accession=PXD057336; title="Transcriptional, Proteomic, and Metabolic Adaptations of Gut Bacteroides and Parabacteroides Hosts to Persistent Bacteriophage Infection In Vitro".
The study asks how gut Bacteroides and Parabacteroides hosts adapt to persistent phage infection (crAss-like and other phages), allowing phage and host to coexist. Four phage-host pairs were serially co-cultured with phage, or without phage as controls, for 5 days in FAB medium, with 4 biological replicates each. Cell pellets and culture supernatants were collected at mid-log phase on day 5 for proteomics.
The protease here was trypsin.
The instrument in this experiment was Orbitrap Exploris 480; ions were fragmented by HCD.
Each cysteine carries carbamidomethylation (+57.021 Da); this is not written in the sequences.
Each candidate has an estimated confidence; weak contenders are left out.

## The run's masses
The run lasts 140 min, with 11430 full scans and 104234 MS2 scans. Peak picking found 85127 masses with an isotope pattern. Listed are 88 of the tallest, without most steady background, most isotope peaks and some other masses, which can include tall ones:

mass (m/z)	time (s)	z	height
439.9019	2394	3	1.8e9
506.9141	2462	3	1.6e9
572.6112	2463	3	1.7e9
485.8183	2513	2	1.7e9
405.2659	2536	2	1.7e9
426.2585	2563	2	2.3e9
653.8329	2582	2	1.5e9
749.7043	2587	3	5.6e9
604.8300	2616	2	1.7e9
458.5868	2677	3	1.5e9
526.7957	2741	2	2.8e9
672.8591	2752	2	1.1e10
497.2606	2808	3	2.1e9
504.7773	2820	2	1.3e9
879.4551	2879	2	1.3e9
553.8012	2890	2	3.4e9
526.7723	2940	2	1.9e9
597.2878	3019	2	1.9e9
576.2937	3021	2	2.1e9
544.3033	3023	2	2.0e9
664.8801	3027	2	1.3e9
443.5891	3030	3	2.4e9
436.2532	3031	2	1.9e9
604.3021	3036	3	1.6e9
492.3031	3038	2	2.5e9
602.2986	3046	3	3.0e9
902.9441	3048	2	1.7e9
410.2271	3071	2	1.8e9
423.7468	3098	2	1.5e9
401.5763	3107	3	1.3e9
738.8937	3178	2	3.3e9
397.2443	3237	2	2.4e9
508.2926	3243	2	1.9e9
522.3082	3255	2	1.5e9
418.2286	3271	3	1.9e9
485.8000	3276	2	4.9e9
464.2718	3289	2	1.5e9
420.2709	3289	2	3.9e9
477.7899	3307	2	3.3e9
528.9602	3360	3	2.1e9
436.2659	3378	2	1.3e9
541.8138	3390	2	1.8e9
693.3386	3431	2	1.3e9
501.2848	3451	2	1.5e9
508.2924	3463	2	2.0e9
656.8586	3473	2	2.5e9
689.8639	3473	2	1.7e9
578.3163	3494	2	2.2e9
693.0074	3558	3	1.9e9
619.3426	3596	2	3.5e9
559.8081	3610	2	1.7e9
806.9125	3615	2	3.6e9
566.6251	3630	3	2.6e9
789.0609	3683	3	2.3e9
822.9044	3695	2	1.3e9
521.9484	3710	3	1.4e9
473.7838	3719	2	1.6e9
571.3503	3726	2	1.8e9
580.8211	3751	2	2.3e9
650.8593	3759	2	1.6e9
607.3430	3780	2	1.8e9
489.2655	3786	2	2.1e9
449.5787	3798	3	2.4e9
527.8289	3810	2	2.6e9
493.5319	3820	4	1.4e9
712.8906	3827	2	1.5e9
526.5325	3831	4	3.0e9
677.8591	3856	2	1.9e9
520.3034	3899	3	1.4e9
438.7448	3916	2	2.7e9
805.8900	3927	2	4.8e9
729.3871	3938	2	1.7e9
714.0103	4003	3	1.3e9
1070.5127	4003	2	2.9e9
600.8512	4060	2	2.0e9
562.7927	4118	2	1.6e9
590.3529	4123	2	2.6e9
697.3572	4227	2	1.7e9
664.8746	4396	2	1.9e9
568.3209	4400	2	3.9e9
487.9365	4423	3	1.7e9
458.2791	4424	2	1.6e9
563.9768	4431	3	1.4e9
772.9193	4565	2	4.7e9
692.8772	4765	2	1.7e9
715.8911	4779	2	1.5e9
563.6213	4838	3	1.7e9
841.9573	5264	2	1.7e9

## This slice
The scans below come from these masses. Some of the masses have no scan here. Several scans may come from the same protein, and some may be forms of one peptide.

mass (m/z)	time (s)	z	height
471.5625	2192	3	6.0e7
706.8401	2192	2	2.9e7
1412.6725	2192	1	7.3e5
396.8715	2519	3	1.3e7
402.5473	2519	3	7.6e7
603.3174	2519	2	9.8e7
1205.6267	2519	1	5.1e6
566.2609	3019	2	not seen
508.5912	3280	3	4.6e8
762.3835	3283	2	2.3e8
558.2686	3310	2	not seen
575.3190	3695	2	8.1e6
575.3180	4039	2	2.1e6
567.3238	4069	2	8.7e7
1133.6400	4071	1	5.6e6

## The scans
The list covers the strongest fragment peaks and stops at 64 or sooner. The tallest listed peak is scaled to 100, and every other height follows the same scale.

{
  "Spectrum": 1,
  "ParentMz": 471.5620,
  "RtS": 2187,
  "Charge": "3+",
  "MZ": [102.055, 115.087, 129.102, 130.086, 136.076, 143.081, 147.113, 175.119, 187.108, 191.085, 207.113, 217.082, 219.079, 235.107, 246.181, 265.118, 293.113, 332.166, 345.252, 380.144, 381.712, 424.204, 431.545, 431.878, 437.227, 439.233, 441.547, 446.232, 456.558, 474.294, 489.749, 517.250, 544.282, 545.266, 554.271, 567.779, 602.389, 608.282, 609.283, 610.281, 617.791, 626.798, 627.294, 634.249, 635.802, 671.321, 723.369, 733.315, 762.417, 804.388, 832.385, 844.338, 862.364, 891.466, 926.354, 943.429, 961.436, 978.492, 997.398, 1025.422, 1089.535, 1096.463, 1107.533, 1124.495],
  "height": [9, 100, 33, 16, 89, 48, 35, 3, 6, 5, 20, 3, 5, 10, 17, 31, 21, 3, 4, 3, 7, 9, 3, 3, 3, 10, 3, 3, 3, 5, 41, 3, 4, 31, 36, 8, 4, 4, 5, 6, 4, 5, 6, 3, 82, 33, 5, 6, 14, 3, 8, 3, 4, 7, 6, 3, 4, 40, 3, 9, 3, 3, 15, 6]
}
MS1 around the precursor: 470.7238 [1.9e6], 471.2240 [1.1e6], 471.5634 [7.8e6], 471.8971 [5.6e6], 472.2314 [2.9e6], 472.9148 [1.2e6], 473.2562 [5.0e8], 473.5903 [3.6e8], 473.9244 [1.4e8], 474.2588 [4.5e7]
Labelled peaks:
mz,ion
102.055,immonium E
115.087,a(2)
129.102,y(1)-H2O
130.086,y(1)-NH3
136.076,immonium Y
143.081,b(2)
147.113,y(1)
207.113,int. AY-CO
217.082,int. ES
235.107,int. AY
246.181,y(2)
265.118,int. YE-CO
293.113,int. YE
345.252,y(3)
380.144,int. YES
381.712,y(6)++
424.204,y(10)+++
437.227,y(7)-H2O++
446.232,y(7)++
474.294,y(4)
489.749,y(8)++
545.266,y(9)-H2O++
554.271,y(9)++
602.389,y(5)
626.798,y(10)-H2O++
627.294,y(10)-NH3++
635.802,y(10)++
671.321,y(11)++
762.417,y(6)
891.466,y(7)
978.492,y(8)
1107.533,y(9)
Peptide call: AAYESECKEVVK
Confidence: very high, 99%
Not ruled out: none close
From: Protein translocase subunit SecA (secA, A0AAQ0LVM8, Bacteroides intestinalis)

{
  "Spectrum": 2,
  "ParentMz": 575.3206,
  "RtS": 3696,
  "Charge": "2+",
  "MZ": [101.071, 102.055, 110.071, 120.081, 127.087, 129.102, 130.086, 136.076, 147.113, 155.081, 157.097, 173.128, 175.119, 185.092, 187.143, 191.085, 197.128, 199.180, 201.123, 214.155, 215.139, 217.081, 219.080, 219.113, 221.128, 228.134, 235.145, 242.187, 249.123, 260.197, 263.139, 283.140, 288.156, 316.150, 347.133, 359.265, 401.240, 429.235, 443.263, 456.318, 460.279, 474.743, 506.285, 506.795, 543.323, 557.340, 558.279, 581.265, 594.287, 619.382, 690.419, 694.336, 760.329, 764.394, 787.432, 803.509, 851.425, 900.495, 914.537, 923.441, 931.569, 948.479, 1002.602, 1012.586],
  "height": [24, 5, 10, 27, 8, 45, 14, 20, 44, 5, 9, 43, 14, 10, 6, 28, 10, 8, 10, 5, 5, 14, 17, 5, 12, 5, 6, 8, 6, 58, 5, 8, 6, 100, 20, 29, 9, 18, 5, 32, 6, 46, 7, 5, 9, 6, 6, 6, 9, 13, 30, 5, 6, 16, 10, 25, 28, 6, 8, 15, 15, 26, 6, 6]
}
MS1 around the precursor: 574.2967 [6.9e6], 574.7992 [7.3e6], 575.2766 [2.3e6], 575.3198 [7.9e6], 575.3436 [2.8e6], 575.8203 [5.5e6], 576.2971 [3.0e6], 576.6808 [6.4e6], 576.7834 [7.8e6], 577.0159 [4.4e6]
Labelled peaks:
mz,ion
101.071,immonium Q
129.102,y(1)-H2O
130.086,y(1)-NH3
136.076,immonium Y
147.113,y(1)
155.081,b(2)-CH4SO
191.085,a(2)
219.080,b(2)
242.187,y(2)-H2O
260.197,y(2)
283.140,b(3)-CH4SO
359.265,y(3)
456.318,y(4)
543.323,precursor-CH4SO++
619.382,y(5)
690.419,y(6)
803.509,y(7)
914.537,y(8)-NH3
931.569,y(8)
1002.602,y(9)
Peptide call: M(ox)AQIAYPVIK
Confidence: very high, 99%
Not ruled out: none close
From: Protein translocase subunit SecA (secA, A0AAQ0LVM8, Bacteroides intestinalis)

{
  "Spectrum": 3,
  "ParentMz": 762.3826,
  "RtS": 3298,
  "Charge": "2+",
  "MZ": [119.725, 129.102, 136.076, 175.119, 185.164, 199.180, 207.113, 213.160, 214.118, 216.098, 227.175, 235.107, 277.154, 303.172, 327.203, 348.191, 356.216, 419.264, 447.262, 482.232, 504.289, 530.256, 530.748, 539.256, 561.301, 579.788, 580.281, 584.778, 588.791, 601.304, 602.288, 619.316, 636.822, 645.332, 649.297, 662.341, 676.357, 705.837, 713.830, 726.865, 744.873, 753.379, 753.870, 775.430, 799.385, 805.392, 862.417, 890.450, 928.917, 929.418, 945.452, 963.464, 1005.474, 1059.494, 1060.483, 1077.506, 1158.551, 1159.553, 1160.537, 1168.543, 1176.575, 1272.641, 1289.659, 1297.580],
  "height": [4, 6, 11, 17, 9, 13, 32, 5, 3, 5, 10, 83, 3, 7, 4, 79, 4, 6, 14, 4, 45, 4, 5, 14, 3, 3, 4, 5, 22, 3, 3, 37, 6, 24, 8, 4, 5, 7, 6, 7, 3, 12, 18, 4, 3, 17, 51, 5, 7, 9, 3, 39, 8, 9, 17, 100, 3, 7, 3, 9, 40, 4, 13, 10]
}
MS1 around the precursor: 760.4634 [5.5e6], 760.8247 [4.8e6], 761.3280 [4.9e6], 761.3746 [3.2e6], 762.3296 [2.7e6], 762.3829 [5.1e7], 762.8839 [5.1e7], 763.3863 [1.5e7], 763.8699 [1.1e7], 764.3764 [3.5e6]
Labelled peaks:
mz,ion
136.076,immonium Y
175.119,y(1)
199.180,a(2)
227.175,b(2)
303.172,y(2)
356.216,b(3)
584.778,y(9)++
602.288,b(10)-H2O++
649.297,y(10)++
676.357,y(5)
705.837,y(11)++
753.379,precursor-H2O++
753.870,precursor-NH3++
775.430,y(6)
890.450,y(7)
1005.474,y(8)
1168.543,y(9)
1297.580,y(10)
Peptide call: LLEYDDVMNKQR
Confidence: very high, 99%
Not ruled out: none close
From: Protein translocase subunit SecA (secA, A0AAQ0LVM8, Bacteroides intestinalis)
Probably mixed in: AYLVNTGWNGSGKR, 2+, precursor 761.89. Ions: b(2) 235.107, b(3) 348.191, b(4) 447.262, y(5) 504.289, b(5) 561.301

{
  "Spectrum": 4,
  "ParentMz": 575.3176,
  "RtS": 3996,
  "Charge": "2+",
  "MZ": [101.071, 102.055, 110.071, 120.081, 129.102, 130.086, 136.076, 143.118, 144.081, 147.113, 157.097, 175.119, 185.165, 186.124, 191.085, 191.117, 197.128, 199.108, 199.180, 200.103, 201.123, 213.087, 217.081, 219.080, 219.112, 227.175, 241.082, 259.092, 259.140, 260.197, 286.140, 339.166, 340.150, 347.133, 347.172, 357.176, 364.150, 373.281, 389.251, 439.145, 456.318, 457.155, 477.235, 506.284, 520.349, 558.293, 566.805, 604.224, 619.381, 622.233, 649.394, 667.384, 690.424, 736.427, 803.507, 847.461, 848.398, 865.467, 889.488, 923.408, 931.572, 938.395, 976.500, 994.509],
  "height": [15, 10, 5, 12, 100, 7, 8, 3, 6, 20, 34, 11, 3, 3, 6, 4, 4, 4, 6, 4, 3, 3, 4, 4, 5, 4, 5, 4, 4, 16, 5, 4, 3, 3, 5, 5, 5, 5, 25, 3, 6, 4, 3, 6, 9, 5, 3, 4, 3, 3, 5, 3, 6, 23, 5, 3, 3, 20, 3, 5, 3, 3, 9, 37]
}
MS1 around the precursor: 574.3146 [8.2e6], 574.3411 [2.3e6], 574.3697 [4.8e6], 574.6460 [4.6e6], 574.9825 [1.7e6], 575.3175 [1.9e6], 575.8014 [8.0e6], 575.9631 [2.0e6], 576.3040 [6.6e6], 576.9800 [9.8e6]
The same precursor as scan 2, but 5 min later. Shared peaks include that scan's b(2), y(1), y(2), y(4), y(5), y(6) and y(7).
Labelled peaks:
mz,ion
101.071,immonium Q
129.102,y(1)-H2O
130.086,y(1)-NH3
136.076,immonium Y
147.113,y(1)
191.085,a(2)
219.080,b(2)
260.197,y(2)
456.318,y(4)
566.805,precursor-NH3++
619.381,y(5)
690.424,y(6)
803.507,y(7)
Peptide call: M(ox)AQIAYPVIK
Confidence: high, 90%
Not ruled out: none close
From: Protein translocase subunit SecA (secA, A0AAQ0LVM8, Bacteroides intestinalis)

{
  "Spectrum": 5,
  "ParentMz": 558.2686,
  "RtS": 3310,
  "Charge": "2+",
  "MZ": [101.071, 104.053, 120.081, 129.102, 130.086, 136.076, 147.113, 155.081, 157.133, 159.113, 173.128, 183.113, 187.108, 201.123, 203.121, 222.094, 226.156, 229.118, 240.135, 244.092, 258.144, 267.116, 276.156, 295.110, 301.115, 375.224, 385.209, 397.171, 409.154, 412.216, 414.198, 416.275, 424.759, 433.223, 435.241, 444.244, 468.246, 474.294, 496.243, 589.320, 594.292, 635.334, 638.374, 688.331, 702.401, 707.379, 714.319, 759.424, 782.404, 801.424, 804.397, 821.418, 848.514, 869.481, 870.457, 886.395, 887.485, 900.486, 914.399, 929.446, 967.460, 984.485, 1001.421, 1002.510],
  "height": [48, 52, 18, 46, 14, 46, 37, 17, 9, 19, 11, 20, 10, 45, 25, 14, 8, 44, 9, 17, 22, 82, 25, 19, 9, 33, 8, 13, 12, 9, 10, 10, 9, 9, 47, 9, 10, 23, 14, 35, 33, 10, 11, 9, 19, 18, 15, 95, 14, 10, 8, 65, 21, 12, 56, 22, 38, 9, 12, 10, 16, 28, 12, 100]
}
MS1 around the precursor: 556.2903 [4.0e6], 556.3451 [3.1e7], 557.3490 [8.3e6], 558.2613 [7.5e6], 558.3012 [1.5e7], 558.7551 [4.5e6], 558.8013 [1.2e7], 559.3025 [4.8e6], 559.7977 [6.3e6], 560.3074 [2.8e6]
Labelled peaks:
mz,ion
104.053,immonium M
129.102,y(1)-H2O
130.086,y(1)-NH3
136.076,immonium Y
147.113,y(1)
267.116,a(2)
295.110,b(2)
409.154,b(3)
594.292,y(5)
707.379,y(6)
804.397,y(7)-NH3
821.418,y(7)
967.460,y(8)-NH3
984.485,y(8)
Peptide call: MYNISCSLK
Confidence: high, 90%
Not ruled out: none close
From: Protein translocase subunit SecA (secA, A0AAQ0LVM8, Bacteroides intestinalis)
Probably mixed in: IDQGIDVVEK, 2+, precursor 558.30. Ions: b(2) 229.118, y(2) 276.156, y(3) 375.224, b(4) 414.198, y(4) 474.294, y(5) 589.320, y(6) 702.401, y(7) 759.424, y(8) 887.485, y(9) 1002.510

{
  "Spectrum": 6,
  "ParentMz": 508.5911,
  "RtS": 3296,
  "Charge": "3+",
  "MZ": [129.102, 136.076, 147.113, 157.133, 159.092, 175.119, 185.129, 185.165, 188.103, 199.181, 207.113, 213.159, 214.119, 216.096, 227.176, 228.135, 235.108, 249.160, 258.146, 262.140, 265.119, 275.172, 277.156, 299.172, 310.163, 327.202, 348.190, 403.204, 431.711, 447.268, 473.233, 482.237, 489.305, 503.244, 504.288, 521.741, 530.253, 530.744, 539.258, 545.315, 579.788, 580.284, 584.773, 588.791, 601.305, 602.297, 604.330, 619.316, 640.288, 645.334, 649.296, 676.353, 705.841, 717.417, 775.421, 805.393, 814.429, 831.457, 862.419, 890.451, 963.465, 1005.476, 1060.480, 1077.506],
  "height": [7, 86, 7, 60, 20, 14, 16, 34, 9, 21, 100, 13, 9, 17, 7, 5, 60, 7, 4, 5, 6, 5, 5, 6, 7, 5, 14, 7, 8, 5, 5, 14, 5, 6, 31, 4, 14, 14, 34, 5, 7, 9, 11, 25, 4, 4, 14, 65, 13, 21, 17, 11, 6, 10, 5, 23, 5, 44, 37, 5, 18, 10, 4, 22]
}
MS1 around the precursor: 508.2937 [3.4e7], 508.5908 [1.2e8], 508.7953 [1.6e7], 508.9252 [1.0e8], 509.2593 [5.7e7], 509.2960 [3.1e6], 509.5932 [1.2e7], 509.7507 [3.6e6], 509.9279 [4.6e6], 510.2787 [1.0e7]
Same neutral mass as scan 3, at another charge and at about the same time. Shared peaks include scan 3's y(1), y(5), y(6), y(7), y(8), y(9)++, y(10)++ and y(11)++.
Labelled peaks:
mz,ion
136.076,immonium Y
175.119,y(1)
199.181,a(2)
227.176,b(2)
503.244,y(8)++
545.315,y(4)
584.773,y(9)++
602.297,b(10)-H2O++
640.288,y(10)-H2O++
649.296,y(10)++
676.353,y(5)
705.841,y(11)++
775.421,y(6)
890.451,y(7)
1005.476,y(8)
Peptide call: LLEYDDVMNKQR
Confidence: very high, 99%
Not ruled out: none close
From: Protein translocase subunit SecA (secA, A0AAQ0LVM8, Bacteroides intestinalis)
Probably mixed in: AINLDTIQK, 2+, precursor 508.29. Ions: y(1) 147.113, b(2) 185.129, y(2) 275.172, b(3) 299.172, y(4) 489.305, y(5) 604.330, y(6) 717.417, y(7) 831.457

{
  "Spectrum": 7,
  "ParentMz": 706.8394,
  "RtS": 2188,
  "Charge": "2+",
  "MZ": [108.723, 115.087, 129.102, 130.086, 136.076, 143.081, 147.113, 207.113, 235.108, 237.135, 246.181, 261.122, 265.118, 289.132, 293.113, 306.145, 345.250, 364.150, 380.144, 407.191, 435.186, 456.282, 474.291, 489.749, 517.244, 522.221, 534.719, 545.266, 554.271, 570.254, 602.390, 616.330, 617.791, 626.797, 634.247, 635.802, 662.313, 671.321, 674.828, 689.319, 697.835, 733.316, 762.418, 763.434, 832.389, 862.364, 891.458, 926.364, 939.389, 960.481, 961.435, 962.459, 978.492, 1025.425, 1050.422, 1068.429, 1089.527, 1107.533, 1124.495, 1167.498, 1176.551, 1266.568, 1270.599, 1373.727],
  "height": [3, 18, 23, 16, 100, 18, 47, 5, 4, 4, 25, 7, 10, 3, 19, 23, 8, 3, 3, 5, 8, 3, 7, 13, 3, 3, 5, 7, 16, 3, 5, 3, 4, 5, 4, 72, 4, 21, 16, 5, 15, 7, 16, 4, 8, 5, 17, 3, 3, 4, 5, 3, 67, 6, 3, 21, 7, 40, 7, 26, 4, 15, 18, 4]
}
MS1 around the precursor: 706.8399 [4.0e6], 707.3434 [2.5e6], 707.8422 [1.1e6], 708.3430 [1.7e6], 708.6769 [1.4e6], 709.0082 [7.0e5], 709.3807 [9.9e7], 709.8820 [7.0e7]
Same neutral mass as scan 1, in a different charge state and at about the same time. The peaks in common include scan 1's y(6), y(7), y(8), y(8)++, y(9), y(9)++, y(10)++ and y(11)++.
Labelled peaks:
mz,ion
115.087,a(2)
129.102,y(1)-H2O
130.086,y(1)-NH3
136.076,immonium Y
143.081,b(2)
147.113,y(1)
207.113,int. AY-CO
235.108,int. AY
246.181,y(2)
265.118,int. YE-CO
289.132,int. CK
293.113,int. YE
306.145,b(3)
345.250,y(3)
364.150,int. AYE
380.144,int. YES
407.191,a(4)
435.186,b(4)
456.282,y(4)-H2O
474.291,y(4)
489.749,y(8)++
517.244,int. CKEV
522.221,b(5)
534.719,b(9)++
545.266,y(9)-H2O++
554.271,y(9)++
602.390,y(5)
626.797,y(10)-H2O++
635.802,y(10)++
662.313,y(11)-H2O++
671.321,y(11)++
697.835,precursor-H2O++
762.418,y(6)
891.458,y(7)
939.389,b(8)
960.481,y(8)-H2O
978.492,y(8)
1050.422,b(9)-H2O
1068.429,b(9)
1089.527,y(9)-H2O
1107.533,y(9)
1167.498,b(10)
1266.568,b(11)
1270.599,y(10)
Peptide call: AAYESECKEVVK
Confidence: very high, 99%
Not ruled out: none close
From: Protein translocase subunit SecA (secA, A0AAQ0LVM8, Bacteroides intestinalis)

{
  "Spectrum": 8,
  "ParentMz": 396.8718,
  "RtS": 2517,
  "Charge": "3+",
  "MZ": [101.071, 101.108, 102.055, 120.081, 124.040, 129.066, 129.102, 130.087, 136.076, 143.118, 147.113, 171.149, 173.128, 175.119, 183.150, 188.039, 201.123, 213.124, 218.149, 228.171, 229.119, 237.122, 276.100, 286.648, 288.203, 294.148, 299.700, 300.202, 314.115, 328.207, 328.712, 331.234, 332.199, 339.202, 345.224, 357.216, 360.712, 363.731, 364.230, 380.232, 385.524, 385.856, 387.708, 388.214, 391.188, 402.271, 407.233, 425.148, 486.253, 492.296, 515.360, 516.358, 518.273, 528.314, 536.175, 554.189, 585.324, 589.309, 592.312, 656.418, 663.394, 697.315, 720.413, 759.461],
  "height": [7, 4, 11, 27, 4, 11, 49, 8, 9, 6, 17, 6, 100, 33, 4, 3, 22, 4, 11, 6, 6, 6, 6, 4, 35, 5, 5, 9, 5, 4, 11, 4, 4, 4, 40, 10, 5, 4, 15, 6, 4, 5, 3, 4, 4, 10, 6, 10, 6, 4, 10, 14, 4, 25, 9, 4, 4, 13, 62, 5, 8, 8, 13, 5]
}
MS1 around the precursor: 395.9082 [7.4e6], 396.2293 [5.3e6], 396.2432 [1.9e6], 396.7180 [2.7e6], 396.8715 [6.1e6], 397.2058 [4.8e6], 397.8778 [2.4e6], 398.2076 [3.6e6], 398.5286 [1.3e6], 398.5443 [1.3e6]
Labelled peaks:
mz,ion
101.108,a(1)
102.055,immonium E
120.081,immonium F
175.119,y(1)
228.171,b(2)
286.648,y(5)-NH3++
288.203,y(2)
339.202,b(3)-H2O
345.224,y(3)
357.216,b(3)
486.253,b(4)
492.296,y(4)
589.309,y(5)
697.315,b(6)
Peptide call: KVEENN(-nh3)FGIR
Confidence: low, 60%
Not ruled out: KVEEN(-nh3)NFGIR, very low, 15%; something unlisted, very low, 25%
Too few site-determining ions to place the modification firmly.
From: Protein translocase subunit SecA (secA, A0AAQ0LVM8, Bacteroides intestinalis), if the peptide is right

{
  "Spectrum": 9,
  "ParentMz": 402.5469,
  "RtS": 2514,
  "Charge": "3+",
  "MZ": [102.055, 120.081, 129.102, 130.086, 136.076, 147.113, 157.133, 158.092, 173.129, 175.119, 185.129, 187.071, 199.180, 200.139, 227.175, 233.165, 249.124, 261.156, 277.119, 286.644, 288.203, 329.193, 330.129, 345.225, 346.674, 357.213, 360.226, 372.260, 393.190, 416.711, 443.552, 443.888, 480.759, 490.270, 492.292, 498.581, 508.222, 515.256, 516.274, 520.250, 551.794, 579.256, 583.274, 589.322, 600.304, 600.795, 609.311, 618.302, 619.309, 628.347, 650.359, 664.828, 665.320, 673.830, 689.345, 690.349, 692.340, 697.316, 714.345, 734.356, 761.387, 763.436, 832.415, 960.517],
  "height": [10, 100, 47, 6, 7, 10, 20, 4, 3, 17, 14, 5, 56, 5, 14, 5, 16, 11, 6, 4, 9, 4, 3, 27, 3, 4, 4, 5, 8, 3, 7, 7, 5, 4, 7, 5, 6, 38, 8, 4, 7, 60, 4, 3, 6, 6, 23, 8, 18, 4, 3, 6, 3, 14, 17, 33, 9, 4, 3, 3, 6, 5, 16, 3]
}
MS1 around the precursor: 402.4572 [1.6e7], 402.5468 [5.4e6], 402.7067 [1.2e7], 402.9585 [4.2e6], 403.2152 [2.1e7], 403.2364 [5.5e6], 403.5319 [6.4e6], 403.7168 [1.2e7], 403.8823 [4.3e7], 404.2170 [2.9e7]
Labelled peaks:
mz,ion
102.055,immonium E
120.081,immonium F
158.092,y(1)-NH3
175.119,y(1)
288.203,y(2)
345.225,y(3)
357.213,b(3)
492.292,y(4)
583.274,b(5)-NH3
600.304,b(5)
697.316,b(6)-NH3
714.345,b(6)
Peptide call: KVEENNFGIR
Confidence: very high, 99%
Not ruled out: none close
From: Protein translocase subunit SecA (secA, A0AAQ0LVM8, Bacteroides intestinalis)

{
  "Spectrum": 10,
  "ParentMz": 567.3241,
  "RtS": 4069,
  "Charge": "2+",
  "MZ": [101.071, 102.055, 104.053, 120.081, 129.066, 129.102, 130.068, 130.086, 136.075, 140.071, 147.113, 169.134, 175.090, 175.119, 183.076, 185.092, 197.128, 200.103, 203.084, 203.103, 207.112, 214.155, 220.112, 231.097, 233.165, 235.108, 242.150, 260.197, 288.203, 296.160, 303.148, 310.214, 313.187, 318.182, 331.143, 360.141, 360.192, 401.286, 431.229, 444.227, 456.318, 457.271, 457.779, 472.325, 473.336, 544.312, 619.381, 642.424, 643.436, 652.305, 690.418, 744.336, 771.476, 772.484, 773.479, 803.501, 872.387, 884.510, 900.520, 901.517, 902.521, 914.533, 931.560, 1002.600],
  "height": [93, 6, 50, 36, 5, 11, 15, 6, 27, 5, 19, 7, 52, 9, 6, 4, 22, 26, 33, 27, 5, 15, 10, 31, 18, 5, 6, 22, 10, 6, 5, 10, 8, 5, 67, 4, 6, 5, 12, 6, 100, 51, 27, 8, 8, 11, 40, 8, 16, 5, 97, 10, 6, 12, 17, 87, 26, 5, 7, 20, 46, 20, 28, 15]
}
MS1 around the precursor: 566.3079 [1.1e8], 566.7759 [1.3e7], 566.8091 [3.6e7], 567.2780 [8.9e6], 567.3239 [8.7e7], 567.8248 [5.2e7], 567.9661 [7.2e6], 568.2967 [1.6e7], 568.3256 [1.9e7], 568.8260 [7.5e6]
Compared with scan 4, this peptide measures about 15.99 Da lighter. Recurring here: scan 4's y(1), y(2), y(4), y(5), y(6) and y(7).
Labelled peaks:
mz,ion
101.071,immonium Q
104.053,immonium M
129.102,y(1)-H2O
130.086,y(1)-NH3
136.075,immonium Y
147.113,y(1)
169.134,int. PV-CO
175.090,a(2)
197.128,int. PV
200.103,int. AQ
203.084,b(2)
207.112,int. AY-CO
214.155,int. QI-CO
235.108,int. AY
242.150,int. QI
260.197,y(2)
303.148,a(3)
310.214,int. PVI
313.187,int. AQI
331.143,b(3)
360.192,int. YPV
431.229,int. AYPV
444.227,b(4)
456.318,y(4)
619.381,y(5)
690.418,y(6)
803.501,y(7)
914.533,y(8)-NH3
931.560,y(8)
1002.600,y(9)
Peptide call: MAQIAYPVIK
Confidence: very high, 99%
Not ruled out: none close
From: Protein translocase subunit SecA (secA, A0AAQ0LVM8, Bacteroides intestinalis)
Probably mixed in: TEEEGLALIR, 2+, precursor 565.81. Ions: y(1) 175.119, b(2) 231.097, y(2) 288.203, b(3) 360.141, y(3) 401.286, y(4) 472.325, y(7) 771.476, y(8) 900.520

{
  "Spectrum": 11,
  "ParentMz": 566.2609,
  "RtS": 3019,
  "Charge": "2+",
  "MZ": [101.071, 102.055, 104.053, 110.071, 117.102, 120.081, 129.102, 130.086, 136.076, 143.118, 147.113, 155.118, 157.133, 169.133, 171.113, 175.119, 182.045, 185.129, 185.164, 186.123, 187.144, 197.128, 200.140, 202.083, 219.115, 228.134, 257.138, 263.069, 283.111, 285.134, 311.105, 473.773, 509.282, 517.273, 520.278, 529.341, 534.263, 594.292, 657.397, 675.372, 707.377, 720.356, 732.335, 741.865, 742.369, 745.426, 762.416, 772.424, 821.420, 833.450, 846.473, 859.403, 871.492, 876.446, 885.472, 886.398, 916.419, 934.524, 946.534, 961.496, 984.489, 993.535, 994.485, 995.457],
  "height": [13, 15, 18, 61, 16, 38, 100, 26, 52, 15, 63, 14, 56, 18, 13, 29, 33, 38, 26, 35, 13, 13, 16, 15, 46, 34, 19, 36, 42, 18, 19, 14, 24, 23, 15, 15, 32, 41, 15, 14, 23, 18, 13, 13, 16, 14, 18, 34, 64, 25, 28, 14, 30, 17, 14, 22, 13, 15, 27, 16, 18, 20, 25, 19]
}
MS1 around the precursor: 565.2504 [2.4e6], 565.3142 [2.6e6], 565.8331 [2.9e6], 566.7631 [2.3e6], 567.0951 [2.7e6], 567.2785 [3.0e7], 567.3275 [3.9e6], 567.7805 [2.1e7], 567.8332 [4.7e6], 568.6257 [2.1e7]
Compared with scan 5, this peptide measures about 15.98 Da heavier. Shared peaks include that scan's y(1), y(5), y(6), y(7) and y(8).
Labelled peaks:
mz,ion
104.053,immonium M
129.102,y(1)-H2O
130.086,y(1)-NH3
136.076,immonium Y
147.113,y(1)
283.111,a(2)
311.105,b(2)
534.263,precursor-CH4SO++
594.292,y(5)
707.377,y(6)
821.420,y(7)
984.489,y(8)
Peptide call: M(ox)YNISCSLK
Confidence: very high, 99%
Not ruled out: none close
From: Protein translocase subunit SecA (secA, A0AAQ0LVM8, Bacteroides intestinalis)

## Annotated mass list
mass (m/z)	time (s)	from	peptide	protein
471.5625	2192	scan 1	AAYESECKEVVK	secA
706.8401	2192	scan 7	AAYESECKEVVK	secA
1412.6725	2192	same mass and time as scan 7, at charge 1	AAYESECKEVVK	secA
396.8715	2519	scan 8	KVEENN(-nh3)FGIR (uncertain)	secA, if the peptide is right
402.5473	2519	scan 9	KVEENNFGIR	secA
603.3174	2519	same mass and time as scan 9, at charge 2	KVEENNFGIR	secA
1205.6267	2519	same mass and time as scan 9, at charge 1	KVEENNFGIR	secA
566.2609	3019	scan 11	M(ox)YNISCSLK	secA
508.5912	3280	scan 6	LLEYDDVMNKQR	secA
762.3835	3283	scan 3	LLEYDDVMNKQR	secA
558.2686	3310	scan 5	MYNISCSLK	secA
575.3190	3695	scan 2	M(ox)AQIAYPVIK	secA
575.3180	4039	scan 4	M(ox)AQIAYPVIK	secA
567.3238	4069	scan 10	MAQIAYPVIK	secA
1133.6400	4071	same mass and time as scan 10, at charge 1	MAQIAYPVIK	secA

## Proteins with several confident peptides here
- Scans 1, 2, 3, 4, 5, 6, 7, 9, 10 and 11: 5 peptides of Protein translocase subunit SecA (secA, A0AAQ0LVM8, Bacteroides intestinalis). These scans cover residues 787-796, 799-810, 896-905 and 928-948 of its 1098 residues. Scan 8 may belong here too.